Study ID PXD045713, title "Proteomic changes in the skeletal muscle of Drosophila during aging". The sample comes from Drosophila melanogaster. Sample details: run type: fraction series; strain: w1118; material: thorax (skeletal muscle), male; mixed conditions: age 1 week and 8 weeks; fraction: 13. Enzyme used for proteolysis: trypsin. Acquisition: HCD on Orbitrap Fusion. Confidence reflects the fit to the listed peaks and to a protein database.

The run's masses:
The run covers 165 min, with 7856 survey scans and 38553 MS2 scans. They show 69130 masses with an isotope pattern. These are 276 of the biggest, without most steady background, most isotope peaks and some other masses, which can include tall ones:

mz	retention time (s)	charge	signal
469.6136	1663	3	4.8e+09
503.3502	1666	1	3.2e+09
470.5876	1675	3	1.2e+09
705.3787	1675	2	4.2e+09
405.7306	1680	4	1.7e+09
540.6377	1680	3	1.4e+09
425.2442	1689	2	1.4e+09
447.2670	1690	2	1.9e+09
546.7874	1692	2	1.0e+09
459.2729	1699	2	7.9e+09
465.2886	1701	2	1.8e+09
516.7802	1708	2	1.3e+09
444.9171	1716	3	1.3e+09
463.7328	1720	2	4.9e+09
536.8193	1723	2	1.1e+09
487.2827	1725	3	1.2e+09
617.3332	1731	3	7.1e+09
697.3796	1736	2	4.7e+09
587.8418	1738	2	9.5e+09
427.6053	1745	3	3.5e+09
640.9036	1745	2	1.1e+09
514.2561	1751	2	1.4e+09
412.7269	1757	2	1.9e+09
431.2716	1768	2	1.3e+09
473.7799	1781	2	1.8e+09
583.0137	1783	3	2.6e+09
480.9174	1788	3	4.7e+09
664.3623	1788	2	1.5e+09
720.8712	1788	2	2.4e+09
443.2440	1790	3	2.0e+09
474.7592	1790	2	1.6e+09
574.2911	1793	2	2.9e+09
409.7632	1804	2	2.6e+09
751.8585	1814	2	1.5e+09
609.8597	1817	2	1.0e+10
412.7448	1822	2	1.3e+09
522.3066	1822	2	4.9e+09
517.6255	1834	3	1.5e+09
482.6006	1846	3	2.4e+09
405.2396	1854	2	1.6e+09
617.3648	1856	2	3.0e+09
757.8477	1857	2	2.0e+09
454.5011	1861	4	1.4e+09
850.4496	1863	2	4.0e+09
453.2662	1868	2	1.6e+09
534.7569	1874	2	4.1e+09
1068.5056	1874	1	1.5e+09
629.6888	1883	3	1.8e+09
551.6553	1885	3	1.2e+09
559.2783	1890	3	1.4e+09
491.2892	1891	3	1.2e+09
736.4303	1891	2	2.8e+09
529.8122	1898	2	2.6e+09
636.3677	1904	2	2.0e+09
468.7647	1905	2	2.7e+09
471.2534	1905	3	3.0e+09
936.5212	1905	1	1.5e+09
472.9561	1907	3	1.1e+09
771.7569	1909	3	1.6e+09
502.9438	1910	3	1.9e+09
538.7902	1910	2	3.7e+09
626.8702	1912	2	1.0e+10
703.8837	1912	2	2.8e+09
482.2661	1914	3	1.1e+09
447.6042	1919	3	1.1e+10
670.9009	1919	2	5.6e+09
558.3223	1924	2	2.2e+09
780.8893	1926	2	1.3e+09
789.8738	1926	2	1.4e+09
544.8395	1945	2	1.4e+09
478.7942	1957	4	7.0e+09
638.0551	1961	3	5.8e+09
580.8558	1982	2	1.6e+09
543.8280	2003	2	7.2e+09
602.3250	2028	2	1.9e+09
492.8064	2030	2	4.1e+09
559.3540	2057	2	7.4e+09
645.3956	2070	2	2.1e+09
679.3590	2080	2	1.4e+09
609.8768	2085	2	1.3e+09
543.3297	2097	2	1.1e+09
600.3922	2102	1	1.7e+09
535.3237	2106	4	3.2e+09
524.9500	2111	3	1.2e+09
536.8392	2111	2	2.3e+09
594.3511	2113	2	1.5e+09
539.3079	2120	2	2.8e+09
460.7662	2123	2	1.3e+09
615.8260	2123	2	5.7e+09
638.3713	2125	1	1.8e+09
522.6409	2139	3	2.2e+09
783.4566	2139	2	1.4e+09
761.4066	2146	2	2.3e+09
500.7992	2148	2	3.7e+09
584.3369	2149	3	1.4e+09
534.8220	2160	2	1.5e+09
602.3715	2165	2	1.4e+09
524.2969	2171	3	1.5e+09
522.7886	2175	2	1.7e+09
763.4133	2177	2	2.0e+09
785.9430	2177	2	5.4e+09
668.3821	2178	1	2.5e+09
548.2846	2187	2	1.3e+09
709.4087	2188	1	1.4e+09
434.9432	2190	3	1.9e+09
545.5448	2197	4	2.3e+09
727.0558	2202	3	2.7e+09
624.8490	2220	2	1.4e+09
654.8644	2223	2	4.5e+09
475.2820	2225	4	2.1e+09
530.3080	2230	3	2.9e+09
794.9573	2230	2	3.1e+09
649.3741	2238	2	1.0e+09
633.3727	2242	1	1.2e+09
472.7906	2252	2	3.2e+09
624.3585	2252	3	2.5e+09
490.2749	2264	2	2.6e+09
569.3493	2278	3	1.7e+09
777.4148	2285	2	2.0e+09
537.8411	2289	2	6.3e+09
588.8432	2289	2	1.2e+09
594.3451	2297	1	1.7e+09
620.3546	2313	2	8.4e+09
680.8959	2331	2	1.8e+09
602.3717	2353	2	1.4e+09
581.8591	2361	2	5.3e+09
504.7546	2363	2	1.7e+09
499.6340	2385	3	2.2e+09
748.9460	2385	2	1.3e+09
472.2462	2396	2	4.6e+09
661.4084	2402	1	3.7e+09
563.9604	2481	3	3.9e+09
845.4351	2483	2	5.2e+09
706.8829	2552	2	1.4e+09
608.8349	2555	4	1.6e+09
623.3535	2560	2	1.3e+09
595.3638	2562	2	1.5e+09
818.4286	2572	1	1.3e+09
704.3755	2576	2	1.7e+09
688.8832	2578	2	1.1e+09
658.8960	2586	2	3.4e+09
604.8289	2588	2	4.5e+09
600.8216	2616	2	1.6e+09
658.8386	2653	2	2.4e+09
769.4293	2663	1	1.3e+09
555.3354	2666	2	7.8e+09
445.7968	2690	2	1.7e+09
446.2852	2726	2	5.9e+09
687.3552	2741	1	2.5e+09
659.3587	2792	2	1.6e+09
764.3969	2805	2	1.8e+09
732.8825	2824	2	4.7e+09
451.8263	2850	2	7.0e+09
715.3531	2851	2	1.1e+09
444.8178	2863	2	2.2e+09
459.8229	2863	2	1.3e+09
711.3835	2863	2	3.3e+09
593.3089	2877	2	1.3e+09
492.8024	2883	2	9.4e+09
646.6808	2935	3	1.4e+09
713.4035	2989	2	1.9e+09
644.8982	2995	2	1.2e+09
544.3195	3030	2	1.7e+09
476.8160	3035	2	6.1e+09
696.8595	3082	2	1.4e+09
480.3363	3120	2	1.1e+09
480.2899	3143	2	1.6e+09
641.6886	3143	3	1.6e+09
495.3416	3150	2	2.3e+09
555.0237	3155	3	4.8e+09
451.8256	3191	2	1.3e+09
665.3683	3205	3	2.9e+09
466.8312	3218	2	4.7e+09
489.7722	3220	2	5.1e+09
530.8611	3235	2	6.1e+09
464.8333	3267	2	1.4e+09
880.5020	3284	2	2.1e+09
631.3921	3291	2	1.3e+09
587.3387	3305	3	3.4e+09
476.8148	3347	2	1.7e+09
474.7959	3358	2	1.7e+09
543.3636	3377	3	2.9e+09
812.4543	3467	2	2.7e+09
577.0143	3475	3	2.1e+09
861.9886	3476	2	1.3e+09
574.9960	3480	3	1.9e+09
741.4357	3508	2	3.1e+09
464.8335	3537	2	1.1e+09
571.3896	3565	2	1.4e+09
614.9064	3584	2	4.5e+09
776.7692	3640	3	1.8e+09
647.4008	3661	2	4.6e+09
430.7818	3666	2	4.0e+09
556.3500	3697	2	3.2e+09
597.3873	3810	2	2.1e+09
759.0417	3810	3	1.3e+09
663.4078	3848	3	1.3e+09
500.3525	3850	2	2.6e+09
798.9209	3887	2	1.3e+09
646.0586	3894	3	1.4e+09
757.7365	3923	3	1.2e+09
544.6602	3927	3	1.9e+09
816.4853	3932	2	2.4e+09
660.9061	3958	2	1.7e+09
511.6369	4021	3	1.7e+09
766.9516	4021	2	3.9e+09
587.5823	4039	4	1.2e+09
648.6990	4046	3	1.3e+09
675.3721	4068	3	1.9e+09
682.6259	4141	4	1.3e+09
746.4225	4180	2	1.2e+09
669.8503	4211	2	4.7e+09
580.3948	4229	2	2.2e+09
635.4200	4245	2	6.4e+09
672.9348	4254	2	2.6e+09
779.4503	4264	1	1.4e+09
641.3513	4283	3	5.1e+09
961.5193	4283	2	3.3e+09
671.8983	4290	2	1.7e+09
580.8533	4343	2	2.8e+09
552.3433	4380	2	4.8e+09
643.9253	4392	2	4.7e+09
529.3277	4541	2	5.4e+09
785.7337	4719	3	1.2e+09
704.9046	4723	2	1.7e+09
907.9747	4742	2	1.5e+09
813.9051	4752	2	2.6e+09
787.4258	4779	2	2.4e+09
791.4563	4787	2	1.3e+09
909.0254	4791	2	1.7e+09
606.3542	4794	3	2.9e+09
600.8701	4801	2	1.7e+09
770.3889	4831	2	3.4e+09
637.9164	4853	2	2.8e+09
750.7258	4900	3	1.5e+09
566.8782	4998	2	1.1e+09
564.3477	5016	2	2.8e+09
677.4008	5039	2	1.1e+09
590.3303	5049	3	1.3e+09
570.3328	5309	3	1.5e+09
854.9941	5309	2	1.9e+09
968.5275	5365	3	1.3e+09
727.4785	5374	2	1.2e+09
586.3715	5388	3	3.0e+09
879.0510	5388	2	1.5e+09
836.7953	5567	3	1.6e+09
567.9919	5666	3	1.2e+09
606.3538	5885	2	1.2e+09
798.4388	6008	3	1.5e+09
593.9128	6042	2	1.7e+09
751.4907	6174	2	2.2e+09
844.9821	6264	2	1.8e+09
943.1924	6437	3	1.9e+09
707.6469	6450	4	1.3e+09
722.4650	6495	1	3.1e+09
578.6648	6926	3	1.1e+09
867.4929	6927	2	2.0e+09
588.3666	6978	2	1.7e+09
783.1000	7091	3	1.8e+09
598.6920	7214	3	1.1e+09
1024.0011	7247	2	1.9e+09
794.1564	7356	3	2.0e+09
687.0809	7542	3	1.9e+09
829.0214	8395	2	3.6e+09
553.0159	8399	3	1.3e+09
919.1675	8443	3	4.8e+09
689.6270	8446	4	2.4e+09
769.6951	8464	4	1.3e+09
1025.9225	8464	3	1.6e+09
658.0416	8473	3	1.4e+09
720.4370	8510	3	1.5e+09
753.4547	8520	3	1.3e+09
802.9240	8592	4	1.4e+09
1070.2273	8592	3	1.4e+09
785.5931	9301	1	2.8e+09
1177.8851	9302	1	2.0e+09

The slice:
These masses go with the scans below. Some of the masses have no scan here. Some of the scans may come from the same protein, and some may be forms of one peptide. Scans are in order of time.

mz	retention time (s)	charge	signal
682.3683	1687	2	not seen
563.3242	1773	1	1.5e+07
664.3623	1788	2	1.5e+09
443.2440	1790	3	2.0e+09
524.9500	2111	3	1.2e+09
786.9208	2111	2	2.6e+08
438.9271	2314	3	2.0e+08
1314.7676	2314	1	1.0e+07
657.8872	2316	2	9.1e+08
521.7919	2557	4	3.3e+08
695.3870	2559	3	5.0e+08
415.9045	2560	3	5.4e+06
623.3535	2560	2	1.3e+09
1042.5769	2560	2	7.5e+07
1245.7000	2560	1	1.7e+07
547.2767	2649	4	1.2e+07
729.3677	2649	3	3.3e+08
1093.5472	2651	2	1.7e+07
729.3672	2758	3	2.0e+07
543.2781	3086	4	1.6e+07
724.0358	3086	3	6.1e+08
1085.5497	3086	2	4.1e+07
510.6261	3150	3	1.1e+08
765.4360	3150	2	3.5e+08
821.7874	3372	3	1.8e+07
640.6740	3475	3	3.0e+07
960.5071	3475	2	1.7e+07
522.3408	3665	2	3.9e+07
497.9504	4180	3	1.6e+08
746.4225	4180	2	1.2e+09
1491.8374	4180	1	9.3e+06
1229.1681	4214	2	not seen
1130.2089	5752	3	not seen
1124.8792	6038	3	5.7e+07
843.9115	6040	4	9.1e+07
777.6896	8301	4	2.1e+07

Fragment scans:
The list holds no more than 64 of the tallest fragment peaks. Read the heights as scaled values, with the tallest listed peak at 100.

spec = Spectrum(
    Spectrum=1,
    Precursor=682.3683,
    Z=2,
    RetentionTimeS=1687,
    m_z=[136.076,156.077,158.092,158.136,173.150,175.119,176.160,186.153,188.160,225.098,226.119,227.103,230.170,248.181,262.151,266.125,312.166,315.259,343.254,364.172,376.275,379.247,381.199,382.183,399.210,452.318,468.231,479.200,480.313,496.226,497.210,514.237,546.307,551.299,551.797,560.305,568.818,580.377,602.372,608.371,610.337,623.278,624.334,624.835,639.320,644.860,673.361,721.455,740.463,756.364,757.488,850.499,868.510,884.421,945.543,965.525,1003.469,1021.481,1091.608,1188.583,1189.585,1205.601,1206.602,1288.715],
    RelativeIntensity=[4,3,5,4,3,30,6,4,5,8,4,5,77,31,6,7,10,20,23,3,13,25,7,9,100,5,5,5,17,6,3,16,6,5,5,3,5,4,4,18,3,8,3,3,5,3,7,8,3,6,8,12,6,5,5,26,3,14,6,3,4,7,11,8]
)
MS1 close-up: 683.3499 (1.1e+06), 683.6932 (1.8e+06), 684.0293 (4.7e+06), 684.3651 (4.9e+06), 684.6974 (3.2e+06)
Rank 1: (tmt)-IHQLEDHSR - 0.99
Marked peaks:
y1-NH3	158.092
y1	175.119
internal-HS	225.098
whole tag	230.170
y2	262.151
internal-HQ	266.125
a1	315.259
b1	343.254
y3-H2O	381.199
y3-NH3	382.183
y3	399.210
a2	452.318
b2	480.313
y4-H2O	496.226
y4-NH3	497.210
y4	514.237
b7^2	551.797
a3	580.377
b3	608.371
precursor-H2O^2	673.361
b4	721.455
y6	756.364
b5	850.499
y7	884.421
b6	965.525
y8-H2O	1003.469
y8	1021.481

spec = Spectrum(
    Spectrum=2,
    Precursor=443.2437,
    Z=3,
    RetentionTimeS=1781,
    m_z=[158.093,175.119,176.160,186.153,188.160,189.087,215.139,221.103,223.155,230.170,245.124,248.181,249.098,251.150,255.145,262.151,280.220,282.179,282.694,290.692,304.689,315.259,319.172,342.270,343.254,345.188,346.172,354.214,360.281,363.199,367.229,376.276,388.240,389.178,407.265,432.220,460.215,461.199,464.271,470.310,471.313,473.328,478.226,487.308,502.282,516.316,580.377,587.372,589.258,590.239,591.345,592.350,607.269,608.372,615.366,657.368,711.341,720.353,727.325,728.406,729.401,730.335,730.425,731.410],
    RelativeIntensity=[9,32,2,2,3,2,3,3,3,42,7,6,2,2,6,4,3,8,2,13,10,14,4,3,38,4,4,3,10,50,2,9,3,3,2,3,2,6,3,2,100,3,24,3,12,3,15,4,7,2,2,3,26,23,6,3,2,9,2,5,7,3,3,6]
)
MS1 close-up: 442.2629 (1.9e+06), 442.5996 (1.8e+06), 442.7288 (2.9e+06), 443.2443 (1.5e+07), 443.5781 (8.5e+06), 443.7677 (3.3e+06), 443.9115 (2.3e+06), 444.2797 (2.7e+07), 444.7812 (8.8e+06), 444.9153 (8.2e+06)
Rank 1: (tmt)-IQHLEDTSR - 0.99
Marked peaks:
y1-NH3	158.093
y1	175.119
internal-TS	189.087
internal-HL-CO	223.155
whole tag	230.170
y2-NH3	245.124
internal-HL	251.150
y2	262.151
b3^2	304.689
a1	315.259
b1	343.254
y3-H2O	345.188
y3-NH3	346.172
y3	363.199
y4-H2O	460.215
y4-NH3	461.199
b2	471.313
y4	478.226
a3	580.377
y5-H2O	589.258
y5-NH3	590.239
b3-NH3	591.345
y5	607.269
b3	608.372
y6	720.353

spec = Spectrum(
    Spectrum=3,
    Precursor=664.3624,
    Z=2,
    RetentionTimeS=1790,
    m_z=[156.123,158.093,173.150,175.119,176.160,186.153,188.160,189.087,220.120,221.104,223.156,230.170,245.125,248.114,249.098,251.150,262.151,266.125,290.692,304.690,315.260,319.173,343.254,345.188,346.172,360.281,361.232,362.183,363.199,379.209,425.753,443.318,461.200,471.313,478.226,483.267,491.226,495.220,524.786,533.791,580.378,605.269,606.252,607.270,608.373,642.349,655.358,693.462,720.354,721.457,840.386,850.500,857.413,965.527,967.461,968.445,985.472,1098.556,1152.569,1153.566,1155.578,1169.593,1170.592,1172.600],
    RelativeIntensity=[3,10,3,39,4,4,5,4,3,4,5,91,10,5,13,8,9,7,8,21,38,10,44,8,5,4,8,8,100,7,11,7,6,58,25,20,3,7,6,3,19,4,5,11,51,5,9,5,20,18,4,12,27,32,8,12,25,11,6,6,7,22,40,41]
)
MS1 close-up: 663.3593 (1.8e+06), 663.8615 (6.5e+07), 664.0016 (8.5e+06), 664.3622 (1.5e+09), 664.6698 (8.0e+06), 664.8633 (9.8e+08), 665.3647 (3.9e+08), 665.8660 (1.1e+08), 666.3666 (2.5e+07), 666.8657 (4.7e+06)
The same neutral mass as scan 2, in a different charge state and at about the same time. Shared peaks include scan 2's b2, b3, y1, y2, y3, y4, y5 and y6.
Rank 1: (tmt)-IQHLEDTSR - 0.99
Marked peaks:
y1-NH3	158.093
y1	175.119
internal-TS	189.087
internal-HL-CO	223.156
whole tag	230.170
y2-NH3	245.125
internal-HL	251.150
y2	262.151
internal-QH	266.125
a1	315.260
b1	343.254
y3-H2O	345.188
y3-NH3	346.172
b4^2	361.232
y3	363.199
internal-QHL	379.209
b5^2	425.753
a2	443.318
y4-NH3	461.200
b2	471.313
y4	478.226
b6^2	483.267
internal-HLED	495.220
b7-H2O^2	524.786
b7^2	533.791
a3	580.378
y5	607.270
b3	608.373
precursor-H2O^2	655.358
a4	693.462
y6	720.354
b4	721.457
y7-NH3	840.386
b5	850.500
y7	857.413
b6	965.527
y8-H2O	967.461
y8-NH3	968.445
y8	985.472

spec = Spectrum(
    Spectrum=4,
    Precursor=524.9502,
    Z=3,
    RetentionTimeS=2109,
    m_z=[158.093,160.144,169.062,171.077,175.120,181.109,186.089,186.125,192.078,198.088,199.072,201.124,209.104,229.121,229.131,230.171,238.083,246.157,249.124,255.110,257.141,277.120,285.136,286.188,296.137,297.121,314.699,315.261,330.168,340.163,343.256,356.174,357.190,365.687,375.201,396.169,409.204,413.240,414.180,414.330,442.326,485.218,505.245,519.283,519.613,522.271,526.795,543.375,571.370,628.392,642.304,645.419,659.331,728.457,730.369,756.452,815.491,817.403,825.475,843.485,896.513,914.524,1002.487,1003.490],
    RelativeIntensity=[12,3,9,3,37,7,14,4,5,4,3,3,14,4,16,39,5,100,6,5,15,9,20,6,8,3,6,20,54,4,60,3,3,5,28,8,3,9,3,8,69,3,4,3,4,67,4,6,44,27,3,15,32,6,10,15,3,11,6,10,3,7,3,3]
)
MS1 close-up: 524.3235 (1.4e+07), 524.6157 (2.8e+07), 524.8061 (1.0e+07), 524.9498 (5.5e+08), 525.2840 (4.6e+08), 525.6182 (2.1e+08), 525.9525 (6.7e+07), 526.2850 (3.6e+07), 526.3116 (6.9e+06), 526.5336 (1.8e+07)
Rank 1: (tmt)-LVEGQSAHFEAR - 0.99
Marked peaks:
y1-NH3	158.093
y1	175.120
internal-AH-CO	181.109
internal-GQ	186.089
internal-VE-CO	201.124
internal-AH	209.104
internal-VE	229.121
y2-NH3	229.131
whole tag	230.171
y2	246.157
internal-FE-CO	249.124
internal-HF-CO	257.141
internal-FE	277.120
internal-HF	285.136
internal-SAH	296.137
a1	315.261
y5^2	330.168
b1	343.256
internal-AHF	356.174
y3-H2O	357.190
y6^2	365.687
y3	375.201
internal-HFE-H2O	396.169
y7^2	409.204
internal-HFE	414.180
a2	414.330
b2	442.326
internal-AHFE	485.218
y4-NH3	505.245
precursor-NH3^3	519.283
precursor-NH3^3 M+1	519.613
y4	522.271
a3	543.375
b3	571.370
b4	628.392
y5-NH3	642.304
y5	659.331
a5	728.457
y6	730.369
b5	756.452
a6	815.491
y7	817.403
b6-H2O	825.475
b6	843.485
b7-H2O	896.513
b7	914.524
y9	1002.487
y9 M+1	1003.490

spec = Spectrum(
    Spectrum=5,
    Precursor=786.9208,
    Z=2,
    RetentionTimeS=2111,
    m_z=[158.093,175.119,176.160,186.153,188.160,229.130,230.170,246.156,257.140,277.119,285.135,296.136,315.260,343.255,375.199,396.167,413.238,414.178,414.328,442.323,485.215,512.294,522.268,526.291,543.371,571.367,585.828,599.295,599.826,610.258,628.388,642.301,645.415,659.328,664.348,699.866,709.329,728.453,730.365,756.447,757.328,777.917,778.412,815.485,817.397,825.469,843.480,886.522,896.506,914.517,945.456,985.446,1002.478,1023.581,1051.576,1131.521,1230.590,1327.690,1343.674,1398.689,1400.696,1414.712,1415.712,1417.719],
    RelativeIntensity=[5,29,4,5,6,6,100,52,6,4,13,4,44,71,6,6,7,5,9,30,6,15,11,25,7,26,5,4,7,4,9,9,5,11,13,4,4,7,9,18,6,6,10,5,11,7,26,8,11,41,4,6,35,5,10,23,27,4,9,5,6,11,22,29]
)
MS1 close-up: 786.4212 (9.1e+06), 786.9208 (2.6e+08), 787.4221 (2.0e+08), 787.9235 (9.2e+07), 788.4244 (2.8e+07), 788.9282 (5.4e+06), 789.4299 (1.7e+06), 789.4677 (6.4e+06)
The same neutral mass as scan 4, in a different charge state and at about the same time. The peaks in common include scan 4's y1, y2, y3, y4, y5, y6, y7 and y9.
Rank 1: (tmt)-LVEGQSAHFEAR - 0.99
Marked peaks:
y1-NH3	158.093
y1	175.119
y2-NH3	229.130
whole tag	230.170
y2	246.156
internal-HF-CO	257.140
internal-FE	277.119
internal-HF	285.135
internal-SAH	296.136
a1	315.260
b1	343.255
y3	375.199
internal-HFE-H2O	396.167
internal-HFE	414.178
a2	414.328
b2	442.323
internal-AHFE	485.215
y4	522.268
b8^2	526.291
a3	543.371
b3	571.367
b9^2	599.826
b4	628.388
y5-NH3	642.301
y5	659.328
b10^2	664.348
b11^2	699.866
a5	728.453
y6	730.365
b5	756.447
precursor-H2O^2	777.917
precursor-NH3^2	778.412
a6	815.485
y7	817.397
b6-H2O	825.469
b6	843.480
a7	886.522
b7-H2O	896.506
b7	914.517
y8	945.456
y9-NH3	985.446
y9	1002.478
a8	1023.581
b8	1051.576
y10	1131.521
y11	1230.590
b10	1327.690

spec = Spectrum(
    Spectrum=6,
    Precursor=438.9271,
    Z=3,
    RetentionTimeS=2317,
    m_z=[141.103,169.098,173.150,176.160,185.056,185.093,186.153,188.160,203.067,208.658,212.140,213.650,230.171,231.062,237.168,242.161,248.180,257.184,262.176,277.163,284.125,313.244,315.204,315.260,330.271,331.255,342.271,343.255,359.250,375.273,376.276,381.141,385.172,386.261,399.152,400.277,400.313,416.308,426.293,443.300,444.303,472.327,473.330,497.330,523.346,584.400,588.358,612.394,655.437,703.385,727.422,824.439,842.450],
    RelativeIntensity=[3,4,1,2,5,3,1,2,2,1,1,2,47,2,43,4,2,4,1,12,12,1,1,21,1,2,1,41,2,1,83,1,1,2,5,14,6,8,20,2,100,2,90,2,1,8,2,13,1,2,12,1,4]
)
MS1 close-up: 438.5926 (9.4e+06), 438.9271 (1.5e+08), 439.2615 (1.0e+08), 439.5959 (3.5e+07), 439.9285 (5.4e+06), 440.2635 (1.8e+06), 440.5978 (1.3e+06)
Rank 1: (tmt)-ITPADDPK(tmt) - 0.99
Marked peaks:
internal-PA-CO	141.103
internal-PA	169.098
internal-DD-CO	203.067
whole tag	230.171
internal-DD	231.062
y2^2	237.168
internal-PAD	284.125
a1	315.260
b1	343.255
y1-NH3	359.250
y1	376.276
internal-TPAD	385.172
internal-PADD	399.152
a2	416.308
b2-H2O	426.293
b2	444.303
y2	473.330
b3-H2O	523.346
a4	584.400
y3	588.358
b4	612.394
y4	703.385
b5	727.422
b6-H2O	824.439
b6	842.450

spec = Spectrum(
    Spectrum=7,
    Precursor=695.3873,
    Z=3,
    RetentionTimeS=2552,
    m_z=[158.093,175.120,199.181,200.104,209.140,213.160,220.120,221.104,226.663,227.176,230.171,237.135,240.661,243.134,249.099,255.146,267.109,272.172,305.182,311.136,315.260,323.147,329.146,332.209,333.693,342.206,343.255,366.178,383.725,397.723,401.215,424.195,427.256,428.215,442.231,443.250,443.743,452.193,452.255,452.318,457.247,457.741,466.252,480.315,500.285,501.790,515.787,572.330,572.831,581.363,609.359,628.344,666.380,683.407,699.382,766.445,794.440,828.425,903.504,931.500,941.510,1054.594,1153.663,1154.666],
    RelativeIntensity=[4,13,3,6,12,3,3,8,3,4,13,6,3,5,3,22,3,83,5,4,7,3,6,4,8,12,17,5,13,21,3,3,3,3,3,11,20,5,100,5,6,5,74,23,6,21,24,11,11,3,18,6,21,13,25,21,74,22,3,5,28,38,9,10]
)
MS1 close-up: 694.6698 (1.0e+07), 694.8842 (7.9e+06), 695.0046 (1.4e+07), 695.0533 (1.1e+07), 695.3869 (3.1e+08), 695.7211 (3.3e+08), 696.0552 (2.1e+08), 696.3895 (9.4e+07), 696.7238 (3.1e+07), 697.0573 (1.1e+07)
Rank 1: (tmt)-LHEGQHVLLEAQVEPR - 0.99
Marked peaks:
y1-NH3	158.093
y1	175.120
internal-LL-CO	199.181
internal-AQ	200.104
internal-HV-CO	209.140
internal-VL	213.160
internal-LL	227.176
whole tag	230.171
internal-HV	237.135
b2^2	240.661
internal-LE	243.134
internal-HE-H2O	249.099
y2-NH3	255.146
internal-HE	267.109
y2	272.172
b3^2	305.182
internal-EAQ-H2O	311.136
a1	315.260
internal-GQH	323.147
internal-EAQ	329.146
b4^2	333.693
b1	343.255
b5^2	397.723
y3	401.215
internal-LLEA	427.256
internal-EAQV	428.215
internal-LEAQ	442.231
internal-HEGQ	452.193
a2	452.318
b6-H2O^2	457.247
b6-NH3^2	457.741
b6^2	466.252
b2	480.315
y4	500.285
b7^2	515.787
b8^2	572.330
b8^2 M+1	572.831
a3	581.363
b3	609.359
y5	628.344
b4	666.380
y6	699.382
a5	766.445
b5	794.440
y7	828.425
a6	903.504
b6	931.500
y8	941.510
y9	1054.594
y10	1153.663
y10 M+1	1154.666

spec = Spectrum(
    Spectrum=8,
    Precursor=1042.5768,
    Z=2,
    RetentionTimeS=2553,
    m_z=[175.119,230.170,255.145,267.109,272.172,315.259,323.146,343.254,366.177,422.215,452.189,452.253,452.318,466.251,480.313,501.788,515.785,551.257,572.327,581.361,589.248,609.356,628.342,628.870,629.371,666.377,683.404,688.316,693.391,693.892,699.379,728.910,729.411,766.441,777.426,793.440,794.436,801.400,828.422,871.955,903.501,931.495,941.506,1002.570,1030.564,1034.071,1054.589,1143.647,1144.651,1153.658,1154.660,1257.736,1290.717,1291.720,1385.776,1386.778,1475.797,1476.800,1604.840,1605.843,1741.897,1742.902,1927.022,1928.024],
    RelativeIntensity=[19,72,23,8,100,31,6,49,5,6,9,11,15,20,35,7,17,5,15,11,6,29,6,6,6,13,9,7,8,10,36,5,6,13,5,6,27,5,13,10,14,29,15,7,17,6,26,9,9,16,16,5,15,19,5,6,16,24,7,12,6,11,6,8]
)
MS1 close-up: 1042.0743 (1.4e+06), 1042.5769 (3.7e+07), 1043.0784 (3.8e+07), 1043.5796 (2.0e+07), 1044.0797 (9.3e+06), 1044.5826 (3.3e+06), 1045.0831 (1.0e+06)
The same neutral mass as scan 7, at another charge and at about the same time. Recurring here: that scan's y1, y2, y5, y6, y7, y8, y9 and y10.
Rank 1: (tmt)-LHEGQHVLLEAQVEPR - 0.99
Marked peaks:
y1	175.119
whole tag	230.170
y2-NH3	255.145
internal-HE	267.109
y2	272.172
a1	315.259
internal-GQH	323.146
b1	343.254
internal-GQHV	422.215
internal-HEGQ	452.189
a2	452.318
b2	480.313
b8^2	572.327
a3	581.361
b3	609.356
y5	628.342
b9^2	628.870
b9^2 M+1	629.371
b4	666.377
b10^2	693.391
b10^2 M+1	693.892
y6	699.379
b11^2	728.910
b11^2 M+1	729.411
a5	766.441
b5	794.436
y7	828.422
a6	903.501
b6	931.495
y8	941.506
a7	1002.570
b7	1030.564
precursor-NH3^2	1034.071
y9	1054.589
b8	1143.647
b8 M+1	1144.651
y10	1153.658
y10 M+1	1154.660
y11	1290.717
y11 M+1	1291.720
b10	1385.776
b10 M+1	1386.778
y13	1475.797
y13 M+1	1476.800
y14	1604.840
y14 M+1	1605.843
y15	1741.897
y15 M+1	1742.902

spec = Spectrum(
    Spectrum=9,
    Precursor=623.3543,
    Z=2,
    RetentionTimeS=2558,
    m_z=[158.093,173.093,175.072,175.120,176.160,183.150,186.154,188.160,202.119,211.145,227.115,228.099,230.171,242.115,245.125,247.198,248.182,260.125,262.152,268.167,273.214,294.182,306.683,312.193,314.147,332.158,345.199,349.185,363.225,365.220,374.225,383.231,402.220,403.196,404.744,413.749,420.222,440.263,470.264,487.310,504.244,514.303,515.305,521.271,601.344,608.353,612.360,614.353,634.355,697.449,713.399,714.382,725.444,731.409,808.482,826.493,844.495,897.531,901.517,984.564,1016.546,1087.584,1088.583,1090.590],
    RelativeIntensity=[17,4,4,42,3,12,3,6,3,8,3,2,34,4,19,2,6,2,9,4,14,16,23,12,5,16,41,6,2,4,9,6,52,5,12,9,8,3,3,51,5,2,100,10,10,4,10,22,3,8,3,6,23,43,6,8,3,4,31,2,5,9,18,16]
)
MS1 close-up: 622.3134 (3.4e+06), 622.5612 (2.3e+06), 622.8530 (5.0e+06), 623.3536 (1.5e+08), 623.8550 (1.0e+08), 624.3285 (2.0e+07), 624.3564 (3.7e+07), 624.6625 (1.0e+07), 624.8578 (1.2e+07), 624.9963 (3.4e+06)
Rank 1: (tmt)-DGLPITASSR - 0.99
Marked peaks:
y1-NH3	158.093
internal-TA	173.093
internal-SS	175.072
y1	175.120
internal-LP-CO	183.150
internal-LP	211.145
whole tag	230.171
internal-TAS-H2O	242.115
y2-NH3	245.125
internal-TAS	260.125
y2	262.152
internal-GLP	268.167
internal-PIT-H2O	294.182
internal-PIT	312.193
y3-NH3	332.158
b1	345.199
y3	349.185
a2	374.225
internal-PITA	383.231
b2	402.220
y4-NH3	403.196
y8-H2O^2	413.749
y4	420.222
internal-PITAS	470.264
a3	487.310
y5-NH3	504.244
b3	515.305
y5	521.271
b4	612.360
precursor-H2O^2	614.353
y6	634.355
a5	697.449
y7-H2O	713.399
y7-NH3	714.382
b5	725.444
y7	731.409
b6-H2O	808.482
b6	826.493
y8	844.495
b7	897.531
y9	901.517
b8	984.564

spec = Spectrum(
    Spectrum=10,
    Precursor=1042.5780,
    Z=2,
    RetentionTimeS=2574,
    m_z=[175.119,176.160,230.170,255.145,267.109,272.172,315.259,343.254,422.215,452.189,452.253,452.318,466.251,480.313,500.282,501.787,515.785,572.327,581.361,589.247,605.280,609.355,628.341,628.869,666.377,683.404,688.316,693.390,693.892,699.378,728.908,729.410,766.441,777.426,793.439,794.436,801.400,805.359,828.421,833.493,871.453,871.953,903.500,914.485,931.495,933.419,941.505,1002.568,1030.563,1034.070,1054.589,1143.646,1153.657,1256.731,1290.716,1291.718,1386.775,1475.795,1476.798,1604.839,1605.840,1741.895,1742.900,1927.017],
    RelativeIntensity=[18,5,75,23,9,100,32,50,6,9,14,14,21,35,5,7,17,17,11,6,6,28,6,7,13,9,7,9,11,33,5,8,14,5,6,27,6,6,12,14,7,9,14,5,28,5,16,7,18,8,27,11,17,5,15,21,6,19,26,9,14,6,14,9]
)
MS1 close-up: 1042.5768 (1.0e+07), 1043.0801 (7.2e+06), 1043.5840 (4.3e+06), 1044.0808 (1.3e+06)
The same neutral mass as scan 7, in a different charge state and at about the same time. Recurring here: that scan's y2, y4, y5, y6, y7, y8, y9 and y10.
Rank 1: (tmt)-LHEGQHVLLEAQVEPR - 0.99
Marked peaks:
y1	175.119
whole tag	230.170
y2-NH3	255.145
internal-HE	267.109
y2	272.172
a1	315.259
b1	343.254
internal-GQHV	422.215
internal-HEGQ	452.189
a2	452.318
b2	480.313
y4	500.282
b8^2	572.327
a3	581.361
b3	609.355
y5	628.341
b9^2	628.869
b4	666.377
b10^2	693.390
b10^2 M+1	693.892
y6	699.378
b11^2	728.908
b11^2 M+1	729.410
a5	766.441
b5	794.436
y7	828.421
y15^2	871.453
y15^2 M+1	871.953
a6	903.500
b6	931.495
y8	941.505
a7	1002.568
b7	1030.563
precursor-NH3^2	1034.070
y9	1054.589
b8	1143.646
y10	1153.657
b9	1256.731
y11	1290.716
y11 M+1	1291.718
y13	1475.795
y13 M+1	1476.798
y14	1604.839
y14 M+1	1605.840
y15	1741.895

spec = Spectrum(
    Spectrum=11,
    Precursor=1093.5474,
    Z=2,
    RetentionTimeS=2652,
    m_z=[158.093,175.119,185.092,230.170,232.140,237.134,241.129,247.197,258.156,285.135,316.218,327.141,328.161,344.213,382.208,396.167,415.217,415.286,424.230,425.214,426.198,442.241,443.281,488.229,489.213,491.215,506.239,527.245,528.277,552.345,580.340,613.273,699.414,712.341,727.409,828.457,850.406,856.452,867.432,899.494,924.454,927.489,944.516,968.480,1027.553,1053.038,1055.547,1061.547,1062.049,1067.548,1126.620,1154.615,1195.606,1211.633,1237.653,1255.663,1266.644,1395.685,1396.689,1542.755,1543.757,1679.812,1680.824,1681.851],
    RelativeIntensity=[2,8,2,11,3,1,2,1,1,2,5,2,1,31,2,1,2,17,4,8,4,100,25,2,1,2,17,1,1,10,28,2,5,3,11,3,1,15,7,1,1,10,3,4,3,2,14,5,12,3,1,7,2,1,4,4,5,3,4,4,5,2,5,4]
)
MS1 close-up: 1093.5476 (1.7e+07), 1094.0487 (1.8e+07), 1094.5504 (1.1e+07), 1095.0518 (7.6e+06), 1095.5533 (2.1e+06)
Rank 1: (tmt)-NVHFEAQVTPVNDPSM(ox)R - 0.99
Marked peaks:
y1-NH3	158.093
y1	175.119
internal-PS	185.092
whole tag	230.170
internal-VH	237.134
y2-CH4SO	258.156
internal-HF	285.135
a1	316.218
b1	344.213
a2	415.286
internal-PVND	426.198
y4-CH4SO	442.241
b2	443.281
y4-H2O	488.229
y4-NH3	489.213
y4	506.239
a3	552.345
b3	580.340
a4	699.414
b4	727.409
a5	828.457
b5	856.452
y8-CH4SO	867.432
a6	899.494
b15-NH3^2	924.454
b6	927.489
y9-CH4SO	968.480
a7	1027.553
b7	1055.547
precursor-CH4SO^2	1061.547
y10-CH4SO	1067.548
a8	1126.620
b8	1154.615
y11-CH4SO	1195.606
b9-H2O	1237.653
b9	1255.663
y12-CH4SO	1266.644
y13-CH4SO	1395.685
y13-CH4SO M+1	1396.689
y14-CH4SO	1542.755
y14-CH4SO M+1	1543.757
y15-CH4SO	1679.812

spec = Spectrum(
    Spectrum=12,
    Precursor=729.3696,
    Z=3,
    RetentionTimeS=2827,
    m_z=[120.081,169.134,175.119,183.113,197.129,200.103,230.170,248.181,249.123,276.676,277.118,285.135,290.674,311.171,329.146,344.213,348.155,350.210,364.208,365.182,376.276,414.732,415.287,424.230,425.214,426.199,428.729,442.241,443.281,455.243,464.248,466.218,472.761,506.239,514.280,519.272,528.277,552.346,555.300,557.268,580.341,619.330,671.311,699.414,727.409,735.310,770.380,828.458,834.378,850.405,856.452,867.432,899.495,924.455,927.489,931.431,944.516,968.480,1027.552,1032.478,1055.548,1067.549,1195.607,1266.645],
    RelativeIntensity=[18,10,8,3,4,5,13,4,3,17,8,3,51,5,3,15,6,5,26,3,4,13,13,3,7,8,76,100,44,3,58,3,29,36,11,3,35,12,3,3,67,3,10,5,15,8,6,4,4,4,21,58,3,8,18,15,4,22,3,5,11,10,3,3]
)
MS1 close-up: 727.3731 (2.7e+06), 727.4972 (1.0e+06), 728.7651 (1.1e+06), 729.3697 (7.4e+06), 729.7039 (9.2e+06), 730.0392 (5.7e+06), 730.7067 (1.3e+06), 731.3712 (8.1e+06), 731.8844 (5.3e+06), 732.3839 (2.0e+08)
Same neutral mass as scan 11, at another charge, but 3 min later. Recurring here: that scan's b2, b3, b4, b5, b6, b7, y1 and y4.
Rank 1: (tmt)-NVHFEAQVTPVNDPSM(ox)R - 0.99
Marked peaks:
immonium F	120.081
internal-PV-CO	169.134
y1	175.119
internal-PV	197.129
internal-AQ	200.103
whole tag	230.170
internal-FE-CO	249.123
internal-FE	277.118
internal-HF	285.135
b3^2	290.674
internal-PVN	311.171
internal-EAQ	329.146
b1	344.213
internal-FEA	348.155
b4^2	364.208
a2	415.287
internal-PVND	426.199
b5^2	428.729
y4-CH4SO	442.241
b2	443.281
b6-H2O^2	455.243
b6^2	464.248
y8^2	466.218
y4	506.239
b7-H2O^2	519.272
b7^2	528.277
a3	552.346
y10-H2O^2	557.268
b3	580.341
b9-H2O^2	619.330
y6-CH4SO	671.311
a4	699.414
b4	727.409
y6	735.310
y7-CH4SO	770.380
a5	828.458
y7	834.378
b5	856.452
y8-CH4SO	867.432
a6	899.495
b15-NH3^2	924.455
b6	927.489
y8	931.431
y9-CH4SO	968.480
a7	1027.552
y9	1032.478
b7	1055.548
y10-CH4SO	1067.549
y11-CH4SO	1195.607
y12-CH4SO	1266.645

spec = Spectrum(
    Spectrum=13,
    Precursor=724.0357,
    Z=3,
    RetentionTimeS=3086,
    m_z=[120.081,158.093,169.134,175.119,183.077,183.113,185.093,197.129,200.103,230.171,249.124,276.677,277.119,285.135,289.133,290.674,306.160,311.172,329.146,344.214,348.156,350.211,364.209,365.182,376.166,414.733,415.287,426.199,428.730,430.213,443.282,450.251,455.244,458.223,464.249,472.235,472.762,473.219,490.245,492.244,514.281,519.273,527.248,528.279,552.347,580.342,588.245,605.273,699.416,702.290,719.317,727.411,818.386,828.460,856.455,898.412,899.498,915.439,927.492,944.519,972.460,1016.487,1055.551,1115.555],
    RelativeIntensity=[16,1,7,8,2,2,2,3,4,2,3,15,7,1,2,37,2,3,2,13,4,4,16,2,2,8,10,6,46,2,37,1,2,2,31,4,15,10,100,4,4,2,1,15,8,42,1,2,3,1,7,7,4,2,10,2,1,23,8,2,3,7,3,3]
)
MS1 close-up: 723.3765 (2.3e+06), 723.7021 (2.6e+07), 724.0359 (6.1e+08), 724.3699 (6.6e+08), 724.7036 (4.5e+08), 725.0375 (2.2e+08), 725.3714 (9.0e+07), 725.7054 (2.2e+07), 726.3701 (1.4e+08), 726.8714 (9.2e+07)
Compared with scan 11, the neutral mass is about 15.99 Da lighter. The peaks in common include that scan's b1, b2, b3, b4, b5, b6, b7 and y1. Moved by the same mass: that scan's y4 to 490.245.
Rank 1: (tmt)-NVHFEAQVTPVNDPSMR - 0.99
Marked peaks:
immonium F	120.081
y1-NH3	158.093
internal-PV-CO	169.134
y1	175.119
internal-PS	185.093
internal-PV	197.129
internal-AQ	200.103
whole tag	230.171
internal-FE-CO	249.124
internal-FE	277.119
internal-HF	285.135
y2-NH3	289.133
b3^2	290.674
y2	306.160
internal-PVN	311.172
internal-EAQ	329.146
b1	344.214
internal-FEA	348.156
b4^2	364.209
y3-NH3	376.166
a2	415.287
internal-PVND	426.199
b5^2	428.730
b2	443.282
b6-H2O^2	455.244
y8^2	458.223
b6^2	464.249
y4-H2O	472.235
y4-NH3	473.219
y4	490.245
b7-H2O^2	519.273
b7^2	528.279
a3	552.347
b3	580.342
y5-NH3	588.245
y5	605.273
a4	699.416
y6-NH3	702.290
y6	719.317
b4	727.411
y7	818.386
a5	828.460
b5	856.455
y8-NH3	898.412
a6	899.498
y8	915.439
b6	927.492
y9	1016.487
b7	1055.551
y10	1115.555

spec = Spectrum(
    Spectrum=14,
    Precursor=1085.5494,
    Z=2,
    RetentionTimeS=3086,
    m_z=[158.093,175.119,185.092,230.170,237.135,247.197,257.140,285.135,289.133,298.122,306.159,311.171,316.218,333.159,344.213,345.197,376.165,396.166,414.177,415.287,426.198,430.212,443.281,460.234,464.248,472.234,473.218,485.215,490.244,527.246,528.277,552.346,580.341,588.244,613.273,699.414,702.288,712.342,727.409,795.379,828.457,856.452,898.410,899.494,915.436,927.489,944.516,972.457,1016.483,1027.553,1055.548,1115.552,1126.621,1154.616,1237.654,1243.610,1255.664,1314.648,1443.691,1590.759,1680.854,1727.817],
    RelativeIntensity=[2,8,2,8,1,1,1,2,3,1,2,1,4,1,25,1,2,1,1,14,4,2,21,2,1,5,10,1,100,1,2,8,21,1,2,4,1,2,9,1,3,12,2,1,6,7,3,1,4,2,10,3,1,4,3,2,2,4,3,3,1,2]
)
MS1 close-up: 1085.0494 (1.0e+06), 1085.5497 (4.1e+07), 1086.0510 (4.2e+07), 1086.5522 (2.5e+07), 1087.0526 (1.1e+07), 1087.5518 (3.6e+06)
Same neutral mass as scan 13, in a different charge state and at about the same time. Shared peaks include scan 13's b6, b7, y1, y2, y4, y8, y9 and y10.
Rank 1: (tmt)-NVHFEAQVTPVNDPSMR - 0.99
Marked peaks:
y1-NH3	158.093
y1	175.119
internal-PS	185.092
whole tag	230.170
internal-VH	237.135
internal-HF-CO	257.140
internal-HF	285.135
y2-NH3	289.133
y2	306.159
internal-PVN	311.171
a1	316.218
b1	344.213
y3-NH3	376.165
internal-HFE-H2O	396.166
internal-HFE	414.177
a2	415.287
internal-PVND	426.198
b2	443.281
y4-H2O	472.234
y4-NH3	473.218
internal-HFEA	485.215
y4	490.244
a3	552.346
b3	580.341
y5-NH3	588.244
a4	699.414
y6-NH3	702.288
b4	727.409
a5	828.457
b5	856.452
y8-NH3	898.410
a6	899.494
y8	915.436
b6	927.489
y9	1016.483
a7	1027.553
b7	1055.548
y10	1115.552
a8	1126.621
b8	1154.616
b9-H2O	1237.654
y11	1243.610
b9	1255.664
y12	1314.648
y13	1443.691
y14	1590.759
b13	1680.854
y15	1727.817

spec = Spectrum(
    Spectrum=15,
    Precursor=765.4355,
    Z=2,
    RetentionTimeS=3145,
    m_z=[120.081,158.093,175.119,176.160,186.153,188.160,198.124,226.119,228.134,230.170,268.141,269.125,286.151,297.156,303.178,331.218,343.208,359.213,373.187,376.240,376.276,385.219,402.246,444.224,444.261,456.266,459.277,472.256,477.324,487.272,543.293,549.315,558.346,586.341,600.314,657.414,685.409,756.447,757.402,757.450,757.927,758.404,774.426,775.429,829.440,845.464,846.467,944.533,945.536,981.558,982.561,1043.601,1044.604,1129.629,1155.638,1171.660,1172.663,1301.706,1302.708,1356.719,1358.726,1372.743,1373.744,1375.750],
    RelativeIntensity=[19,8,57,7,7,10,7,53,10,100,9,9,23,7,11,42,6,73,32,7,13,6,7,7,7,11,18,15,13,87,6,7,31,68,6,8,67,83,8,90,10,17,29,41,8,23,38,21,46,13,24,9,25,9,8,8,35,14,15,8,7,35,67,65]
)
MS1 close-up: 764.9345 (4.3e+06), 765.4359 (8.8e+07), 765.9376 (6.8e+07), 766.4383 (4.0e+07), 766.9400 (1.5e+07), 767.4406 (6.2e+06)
Rank 1: (tmt)-EQVVAPQFVQR - 0.99
Marked peaks:
immonium F	120.081
y1-NH3	158.093
y1	175.119
internal-PQ-CO	198.124
internal-PQ	226.119
internal-QV	228.134
whole tag	230.170
y2-NH3	286.151
internal-APQ	297.156
y2	303.178
a1	331.218
b1	359.213
internal-PQF	373.187
y3-NH3	385.219
y3	402.246
internal-APQF	444.224
a2	459.277
internal-PQFV	472.256
b2	487.272
y4	549.315
a3	558.346
b3	586.341
internal-PQFVQ	600.314
a4	657.414
b4	685.409
b5	756.447
y6-NH3	757.402
y6	774.426
y7	845.464
y8	944.533
b7	981.558
y9	1043.601
y10	1171.660

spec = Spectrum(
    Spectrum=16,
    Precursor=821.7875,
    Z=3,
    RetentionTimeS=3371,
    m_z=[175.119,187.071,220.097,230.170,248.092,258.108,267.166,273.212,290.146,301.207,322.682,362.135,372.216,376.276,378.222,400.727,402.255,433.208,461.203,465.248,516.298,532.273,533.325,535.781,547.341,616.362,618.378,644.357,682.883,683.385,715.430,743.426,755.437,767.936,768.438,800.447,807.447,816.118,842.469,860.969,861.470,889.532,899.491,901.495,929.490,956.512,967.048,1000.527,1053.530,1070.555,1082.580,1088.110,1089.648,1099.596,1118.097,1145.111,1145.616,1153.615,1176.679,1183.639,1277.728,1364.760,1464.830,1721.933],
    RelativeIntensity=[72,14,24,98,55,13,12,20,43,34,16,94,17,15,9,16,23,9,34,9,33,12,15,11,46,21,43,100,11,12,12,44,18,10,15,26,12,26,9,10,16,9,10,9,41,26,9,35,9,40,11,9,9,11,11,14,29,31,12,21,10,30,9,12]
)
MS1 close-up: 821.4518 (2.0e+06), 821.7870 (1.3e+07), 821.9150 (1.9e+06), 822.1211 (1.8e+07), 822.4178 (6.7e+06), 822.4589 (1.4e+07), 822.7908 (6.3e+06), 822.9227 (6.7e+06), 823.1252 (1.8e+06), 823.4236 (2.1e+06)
Rank 1: (tmt)-ATNQVGEAVSTSSLK(tmt)IEDR - 0.99
Marked peaks:
y1	175.119
internal-GE	187.071
whole tag	230.170
internal-GEA	258.108
a1	273.212
y2	290.146
b1	301.207
b2	402.255
b3	516.298
y4	532.273
a4	616.362
b4	644.357
y10^2	682.883
y10^2 M+1	683.385
a5	715.430
b5	743.426
y12^2	767.936
y12^2 M+1	768.438
b6	800.447
precursor-NH3^3	816.118
y14^2	860.969
y14^2 M+1	861.470
y5	889.532
y15-H2O^2	901.495
b7	929.490
b8	1000.527
y7	1089.648
b9	1099.596
y8	1176.679
y9	1277.728
y10	1364.760

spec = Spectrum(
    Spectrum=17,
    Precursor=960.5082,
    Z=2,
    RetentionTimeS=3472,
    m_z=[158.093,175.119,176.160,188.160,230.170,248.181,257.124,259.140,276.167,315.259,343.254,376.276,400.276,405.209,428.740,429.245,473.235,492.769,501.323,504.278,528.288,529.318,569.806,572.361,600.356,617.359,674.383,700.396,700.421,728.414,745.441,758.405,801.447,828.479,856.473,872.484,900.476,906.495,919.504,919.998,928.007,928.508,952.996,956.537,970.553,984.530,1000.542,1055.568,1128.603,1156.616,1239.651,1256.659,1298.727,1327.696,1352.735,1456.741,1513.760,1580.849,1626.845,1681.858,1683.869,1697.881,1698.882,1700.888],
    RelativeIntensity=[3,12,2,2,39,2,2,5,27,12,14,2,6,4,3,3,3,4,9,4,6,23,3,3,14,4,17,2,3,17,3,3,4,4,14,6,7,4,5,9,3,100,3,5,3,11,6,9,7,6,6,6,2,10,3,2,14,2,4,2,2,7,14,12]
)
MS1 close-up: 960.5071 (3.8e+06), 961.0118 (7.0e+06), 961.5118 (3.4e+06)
Rank 1: (tmt)-LGEAQQQATM(ox)IVETR - 0.99
Marked peaks:
y1-NH3	158.093
y1	175.119
whole tag	230.170
y2-NH3	259.140
y2	276.167
a1	315.259
b1	343.254
b2	400.276
y3	405.209
a3	501.323
y4	504.278
b3	529.318
a4	572.361
b4	600.356
y5	617.359
y6-CH4SO	700.396
a5	700.421
b5	728.414
y7-CH4SO	801.447
a6	828.479
b6	856.473
y8-CH4SO	872.484
precursor-CH4SO^2	928.508
a7	956.537
b7	984.530
y9-CH4SO	1000.542
b8	1055.568
y10-CH4SO	1128.603
b9	1156.616
b10-CH4SO	1239.651
y11-CH4SO	1256.659
y12-CH4SO	1327.696
b11-CH4SO	1352.735
y13-CH4SO	1456.741
y14-CH4SO	1513.760
b13-CH4SO	1580.849
b13-H2O	1626.845

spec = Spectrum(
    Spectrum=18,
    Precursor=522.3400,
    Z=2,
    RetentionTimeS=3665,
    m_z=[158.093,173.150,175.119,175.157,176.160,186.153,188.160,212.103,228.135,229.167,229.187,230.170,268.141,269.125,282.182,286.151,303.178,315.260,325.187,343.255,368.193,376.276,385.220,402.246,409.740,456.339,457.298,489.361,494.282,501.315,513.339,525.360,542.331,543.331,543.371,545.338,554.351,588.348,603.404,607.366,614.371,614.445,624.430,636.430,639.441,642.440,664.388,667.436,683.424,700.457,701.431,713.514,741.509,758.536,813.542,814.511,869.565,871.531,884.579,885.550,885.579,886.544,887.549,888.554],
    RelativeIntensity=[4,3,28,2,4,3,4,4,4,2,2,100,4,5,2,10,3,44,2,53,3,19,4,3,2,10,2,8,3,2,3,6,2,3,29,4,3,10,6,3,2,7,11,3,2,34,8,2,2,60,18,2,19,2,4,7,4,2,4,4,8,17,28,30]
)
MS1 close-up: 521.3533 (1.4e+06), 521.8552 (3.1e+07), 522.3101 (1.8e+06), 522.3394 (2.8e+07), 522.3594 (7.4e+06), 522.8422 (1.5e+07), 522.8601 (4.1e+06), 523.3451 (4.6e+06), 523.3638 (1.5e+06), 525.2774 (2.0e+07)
Rank 1: (tmt)-ILSVVQR - 0.60; else (tmt)-LISVVQR - 0.30
Leucine and isoleucine cannot be told apart here.
Marked peaks, assuming the first:
y1-NH3	158.093
y1	175.119
internal-VQ	228.135
whole tag	230.170
y2-NH3	286.151
y2	303.178
a1	315.260
b1	343.255
y3-NH3	385.220
y3	402.246
b2	456.339
y4	501.315
precursor-H2O^2	513.339
b3-H2O	525.360
b3	543.371
y5	588.348
a4	614.445
b4-H2O	624.430
b4	642.440
y6-H2O	683.424
y6	701.431
a5	713.514
b5	741.509
b6	869.565

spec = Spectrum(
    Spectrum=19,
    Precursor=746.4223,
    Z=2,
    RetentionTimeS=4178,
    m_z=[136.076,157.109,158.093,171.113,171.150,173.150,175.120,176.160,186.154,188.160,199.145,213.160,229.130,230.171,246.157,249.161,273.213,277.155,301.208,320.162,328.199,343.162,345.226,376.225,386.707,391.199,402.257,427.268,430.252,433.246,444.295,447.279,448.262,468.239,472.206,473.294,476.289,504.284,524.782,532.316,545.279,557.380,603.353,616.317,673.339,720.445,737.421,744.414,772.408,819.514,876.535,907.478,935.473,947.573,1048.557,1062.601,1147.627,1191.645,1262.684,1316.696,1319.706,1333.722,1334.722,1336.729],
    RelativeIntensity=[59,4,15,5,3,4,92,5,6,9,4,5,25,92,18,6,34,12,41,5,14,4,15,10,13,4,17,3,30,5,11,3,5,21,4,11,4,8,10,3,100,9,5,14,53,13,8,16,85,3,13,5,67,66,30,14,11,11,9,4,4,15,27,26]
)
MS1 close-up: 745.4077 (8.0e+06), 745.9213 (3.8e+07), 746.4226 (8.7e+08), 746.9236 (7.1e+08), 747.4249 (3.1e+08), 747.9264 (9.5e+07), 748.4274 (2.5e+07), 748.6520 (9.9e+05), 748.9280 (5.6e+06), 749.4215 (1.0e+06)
Rank 1: (tmt)-AEDAGVYLVVAR - 0.99
Marked peaks:
immonium Y	136.076
y1-H2O	157.109
y1-NH3	158.093
internal-VA	171.113
internal-VV-CO	171.150
y1	175.120
internal-VV	199.145
internal-LV	213.160
y2-NH3	229.130
whole tag	230.171
y2	246.157
internal-YL-CO	249.161
a1	273.213
internal-YL	277.155
b1	301.208
internal-GVY	320.162
y3-NH3	328.199
internal-DAGV	343.162
y3	345.226
internal-VYL	376.225
internal-AGVY	391.199
a2	402.257
y4-NH3	427.268
b2	430.252
internal-GVYL	433.246
y4	444.295
b3	545.279
y5	557.380
b4	616.317
b5	673.339
y6	720.445
precursor-H2O^2	737.421
a6	744.414
b6	772.408
y7	819.514
y8	876.535
a7	907.478
b7	935.473
y9	947.573
b8	1048.557
y10	1062.601
b9	1147.627
y11	1191.645

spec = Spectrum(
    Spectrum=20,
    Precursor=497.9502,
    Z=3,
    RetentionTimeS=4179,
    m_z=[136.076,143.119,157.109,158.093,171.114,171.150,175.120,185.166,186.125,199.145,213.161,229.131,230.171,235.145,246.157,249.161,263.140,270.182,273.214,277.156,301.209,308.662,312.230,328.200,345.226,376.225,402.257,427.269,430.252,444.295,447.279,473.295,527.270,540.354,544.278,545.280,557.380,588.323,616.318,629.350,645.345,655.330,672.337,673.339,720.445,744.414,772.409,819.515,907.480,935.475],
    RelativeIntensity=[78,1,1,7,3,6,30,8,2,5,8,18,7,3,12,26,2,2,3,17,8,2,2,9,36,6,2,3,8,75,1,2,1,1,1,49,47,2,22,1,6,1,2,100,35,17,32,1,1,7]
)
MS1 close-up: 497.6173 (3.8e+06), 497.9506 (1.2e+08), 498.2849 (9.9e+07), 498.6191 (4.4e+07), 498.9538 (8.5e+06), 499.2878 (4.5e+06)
Same neutral mass as scan 19, at another charge and at about the same time. The peaks in common include that scan's b7, y1, y2, y3, y4, y5, y6 and y7.
Rank 1: (tmt)-AEDAGVYLVVAR - 0.99
Marked peaks:
immonium Y	136.076
internal-VA-CO	143.119
y1-H2O	157.109
y1-NH3	158.093
internal-VA	171.114
internal-VV-CO	171.150
y1	175.120
internal-LV-CO	185.166
internal-VV	199.145
internal-LV	213.161
y2-NH3	229.131
whole tag	230.171
internal-VY-CO	235.145
y2	246.157
internal-YL-CO	249.161
internal-VY	263.140
internal-VVA	270.182
a1	273.214
internal-YL	277.156
b1	301.209
internal-LVV	312.230
y3-NH3	328.200
y3	345.226
internal-VYL	376.225
a2	402.257
y4-NH3	427.269
b2	430.252
y4	444.295
b3-H2O	527.270
y5-NH3	540.354
b3	545.280
y5	557.380
a4	588.323
b4	616.318
a5	645.345
b5-H2O	655.330
b5	673.339
y6	720.445
a6	744.414
b6	772.409
y7	819.515
a7	907.480
b7	935.475

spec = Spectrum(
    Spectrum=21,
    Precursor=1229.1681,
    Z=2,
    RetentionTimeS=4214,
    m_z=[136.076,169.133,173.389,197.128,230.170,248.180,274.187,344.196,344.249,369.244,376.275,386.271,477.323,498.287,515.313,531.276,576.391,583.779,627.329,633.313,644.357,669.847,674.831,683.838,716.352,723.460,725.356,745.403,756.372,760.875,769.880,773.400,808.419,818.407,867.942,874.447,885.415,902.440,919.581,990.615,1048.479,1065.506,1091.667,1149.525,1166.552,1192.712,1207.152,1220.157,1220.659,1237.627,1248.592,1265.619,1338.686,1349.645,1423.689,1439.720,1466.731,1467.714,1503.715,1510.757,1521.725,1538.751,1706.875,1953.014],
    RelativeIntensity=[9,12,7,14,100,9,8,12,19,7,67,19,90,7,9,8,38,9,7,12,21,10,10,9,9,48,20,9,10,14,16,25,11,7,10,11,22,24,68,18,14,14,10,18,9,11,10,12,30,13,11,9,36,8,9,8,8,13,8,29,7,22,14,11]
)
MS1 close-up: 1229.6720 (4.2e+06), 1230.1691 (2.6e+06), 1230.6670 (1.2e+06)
Rank 1: (tmt)-REEEEYTVTTAPVFVTK(tmt) - 0.99
Marked peaks:
immonium Y	136.076
internal-PV-CO	169.133
internal-PV	197.128
whole tag	230.170
internal-PVF	344.196
y1	376.275
b1	386.271
y2	477.323
b2-NH3	498.287
b2	515.313
y3	576.391
b3-NH3	627.329
b8^2	633.313
b3	644.357
b9-H2O^2	674.831
b9^2	683.838
y4	723.460
b10-H2O^2	725.356
a4	745.403
b4-NH3	756.372
b11-H2O^2	760.875
b11^2	769.880
b4	773.400
b12^2	818.407
b13^2	867.942
a5	874.447
b5-NH3	885.415
b5	902.440
y6	919.581
y7	990.615
b6-NH3	1048.479
b6	1065.506
y8	1091.667
b7-NH3	1149.525
b7	1166.552
y9	1192.712
precursor-H2O^2	1220.157
precursor-NH3^2	1220.659
a8	1237.627
b8-NH3	1248.592
b8	1265.619
b9-NH3	1349.645
a10	1439.720
b10	1467.714
a11	1510.757
b11-NH3	1521.725
b11	1538.751

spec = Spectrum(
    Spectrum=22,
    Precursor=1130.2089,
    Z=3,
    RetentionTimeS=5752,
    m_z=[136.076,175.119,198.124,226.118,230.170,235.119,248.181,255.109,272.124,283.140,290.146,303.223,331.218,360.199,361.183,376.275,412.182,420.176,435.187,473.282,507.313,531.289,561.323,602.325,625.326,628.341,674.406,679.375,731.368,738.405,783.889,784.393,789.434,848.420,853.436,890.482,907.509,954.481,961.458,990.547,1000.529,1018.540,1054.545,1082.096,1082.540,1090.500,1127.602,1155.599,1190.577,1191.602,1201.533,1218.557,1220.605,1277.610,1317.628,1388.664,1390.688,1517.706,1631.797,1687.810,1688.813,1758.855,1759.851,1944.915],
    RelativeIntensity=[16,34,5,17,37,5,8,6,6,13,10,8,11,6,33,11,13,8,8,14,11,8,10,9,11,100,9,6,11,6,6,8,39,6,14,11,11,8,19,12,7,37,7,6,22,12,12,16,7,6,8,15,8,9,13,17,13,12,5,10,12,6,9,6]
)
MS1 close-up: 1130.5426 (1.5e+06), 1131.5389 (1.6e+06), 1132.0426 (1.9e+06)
Rank 1: (tmt)-TM(ox)FLDTQHPQGEAGLEAVQETEEELANR - 0.99
Marked peaks:
y1	175.119
whole tag	230.170
internal-PQG	283.140
a1	303.223
b1	331.218
y3	360.199
internal-PQGE	412.182
y4	473.282
b3-CH4SO	561.323
y5	602.325
b3	625.326
b4-CH4SO	674.406
y6	731.368
b4	738.405
b5-CH4SO	789.434
b5	853.436
b6-CH4SO	890.482
b6	954.481
y8	961.458
b7-CH4SO	1018.540
a7	1054.545
b7	1082.540
y9	1090.500
b8-CH4SO	1155.599
y10-NH3	1201.533
y10	1218.557
y11	1317.628
y12	1388.664
y13	1517.706
y15	1687.810
y15 M+1	1688.813
y18	1944.915

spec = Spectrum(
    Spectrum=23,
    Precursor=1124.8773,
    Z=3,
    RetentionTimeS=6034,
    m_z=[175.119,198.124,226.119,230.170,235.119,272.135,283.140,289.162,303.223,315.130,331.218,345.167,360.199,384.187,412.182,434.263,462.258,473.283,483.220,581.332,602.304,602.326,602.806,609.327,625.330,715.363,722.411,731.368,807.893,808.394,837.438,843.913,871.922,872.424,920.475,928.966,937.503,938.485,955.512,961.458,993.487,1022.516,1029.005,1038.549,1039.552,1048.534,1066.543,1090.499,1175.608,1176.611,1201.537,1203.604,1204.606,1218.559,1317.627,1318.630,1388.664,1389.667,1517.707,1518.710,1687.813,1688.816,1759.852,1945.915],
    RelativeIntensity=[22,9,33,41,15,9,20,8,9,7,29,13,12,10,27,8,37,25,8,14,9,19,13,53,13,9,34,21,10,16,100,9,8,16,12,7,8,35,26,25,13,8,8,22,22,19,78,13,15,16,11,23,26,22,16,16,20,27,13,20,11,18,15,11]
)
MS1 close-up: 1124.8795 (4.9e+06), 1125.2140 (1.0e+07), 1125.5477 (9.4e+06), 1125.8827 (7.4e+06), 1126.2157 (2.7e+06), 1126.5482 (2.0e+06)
Compared with scan 22, the neutral mass is about 15.99 Da lighter. The peaks in common include that scan's y6, y8, y9, y10, y11, y12, y13 and y15. Moved by the same mass: scan 22's b3 to 609.327, b4 to 722.411, b5 to 837.438, b6 to 938.485, b7 to 1066.543.
Rank 1: (tmt)-TMFLDTQHPQGEAGLEAVQETEEELANR - 0.99
Marked peaks:
y1	175.119
internal-PQ-CO	198.124
internal-PQ	226.119
whole tag	230.170
internal-HP	235.119
y2-NH3	272.135
internal-PQG	283.140
y2	289.162
a1	303.223
internal-QGE	315.130
b1	331.218
y3	360.199
internal-PQGE	412.182
a2	434.263
b2	462.258
y4	473.283
internal-PQGEA	483.220
a3	581.332
b8^2	602.304
y5	602.326
b8^2 M+1	602.806
b3	609.327
b4	722.411
y6	731.368
b12^2	807.893
b12^2 M+1	808.394
b5	837.438
b14^2	871.922
b14^2 M+1	872.424
b6-H2O	920.475
b6	938.485
y8	961.458
a7	1038.549
a7 M+1	1039.552
b7-H2O	1048.534
b7	1066.543
y9	1090.499
a8	1175.608
a8 M+1	1176.611
y10-NH3	1201.537
b8	1203.604
b8 M+1	1204.606
y10	1218.559
y11	1317.627
y11 M+1	1318.630
y12	1388.664
y12 M+1	1389.667
y13	1517.707
y13 M+1	1518.710
y15	1687.813
y15 M+1	1688.816

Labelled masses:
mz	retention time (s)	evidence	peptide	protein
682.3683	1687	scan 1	(tmt)-IHQLEDHSR	sls
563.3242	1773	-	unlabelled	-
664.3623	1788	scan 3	(tmt)-IQHLEDTSR	sls
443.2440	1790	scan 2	(tmt)-IQHLEDTSR	sls
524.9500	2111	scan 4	(tmt)-LVEGQSAHFEAR	sls
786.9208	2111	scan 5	(tmt)-LVEGQSAHFEAR	sls
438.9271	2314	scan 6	(tmt)-ITPADDPK(tmt)	sls
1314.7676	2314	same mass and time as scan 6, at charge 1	(tmt)-ITPADDPK(tmt)	sls
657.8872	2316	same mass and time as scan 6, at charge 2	(tmt)-ITPADDPK(tmt)	sls
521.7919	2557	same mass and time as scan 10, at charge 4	(tmt)-LHEGQHVLLEAQVEPR	sls
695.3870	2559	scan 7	(tmt)-LHEGQHVLLEAQVEPR	sls
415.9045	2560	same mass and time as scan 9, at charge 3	(tmt)-DGLPITASSR	sls
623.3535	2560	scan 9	(tmt)-DGLPITASSR	sls
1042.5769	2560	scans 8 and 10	(tmt)-LHEGQHVLLEAQVEPR	sls
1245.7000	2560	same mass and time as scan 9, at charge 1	(tmt)-DGLPITASSR	sls
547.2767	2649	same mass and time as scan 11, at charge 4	(tmt)-NVHFEAQVTPVNDPSM(ox)R	sls
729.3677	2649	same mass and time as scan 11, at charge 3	(tmt)-NVHFEAQVTPVNDPSM(ox)R	sls
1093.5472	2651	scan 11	(tmt)-NVHFEAQVTPVNDPSM(ox)R	sls
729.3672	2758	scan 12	(tmt)-NVHFEAQVTPVNDPSM(ox)R	sls
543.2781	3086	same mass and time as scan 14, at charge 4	(tmt)-NVHFEAQVTPVNDPSMR	sls
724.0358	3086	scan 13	(tmt)-NVHFEAQVTPVNDPSMR	sls
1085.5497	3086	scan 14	(tmt)-NVHFEAQVTPVNDPSMR	sls
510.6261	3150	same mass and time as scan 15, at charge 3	(tmt)-EQVVAPQFVQR	sls
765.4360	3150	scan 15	(tmt)-EQVVAPQFVQR	sls
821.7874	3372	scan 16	(tmt)-ATNQVGEAVSTSSLK(tmt)IEDR	sls
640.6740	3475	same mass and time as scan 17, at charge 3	(tmt)-LGEAQQQATM(ox)IVETR	sls
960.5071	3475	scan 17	(tmt)-LGEAQQQATM(ox)IVETR	sls
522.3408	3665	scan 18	(tmt)-ILSVVQR (I or L uncertain)	sls
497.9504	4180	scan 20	(tmt)-AEDAGVYLVVAR	sls
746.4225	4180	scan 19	(tmt)-AEDAGVYLVVAR	sls
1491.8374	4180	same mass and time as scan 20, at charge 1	(tmt)-AEDAGVYLVVAR	sls
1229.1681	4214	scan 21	(tmt)-REEEEYTVTTAPVFVTK(tmt)	sls
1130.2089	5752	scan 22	(tmt)-TM(ox)FLDTQHPQGEAGLEAVQETEEELANR	sls
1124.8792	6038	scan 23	(tmt)-TMFLDTQHPQGEAGLEAVQETEEELANR	sls
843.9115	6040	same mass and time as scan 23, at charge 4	(tmt)-TMFLDTQHPQGEAGLEAVQETEEELANR	sls
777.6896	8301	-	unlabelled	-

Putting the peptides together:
- Scans 1, 2, 3, 4, 5, 6, 7, 8, 9, 10, 11, 12, 13, 14, 15, 16, 17, 18, 19, 20, 21, 22 and 23: 14 peptides of Titin (sls, Q9I7U4). These scans cover residues 466-476, 706-712, 768-784, 790-799, 1091-1102, 1105-1119, 1801-1809, 1813-1829, 1935-1943, 2634-2649, 2699-2717, 2850-2877, 3275-3286 and 3425-3432 of its 18141 residues.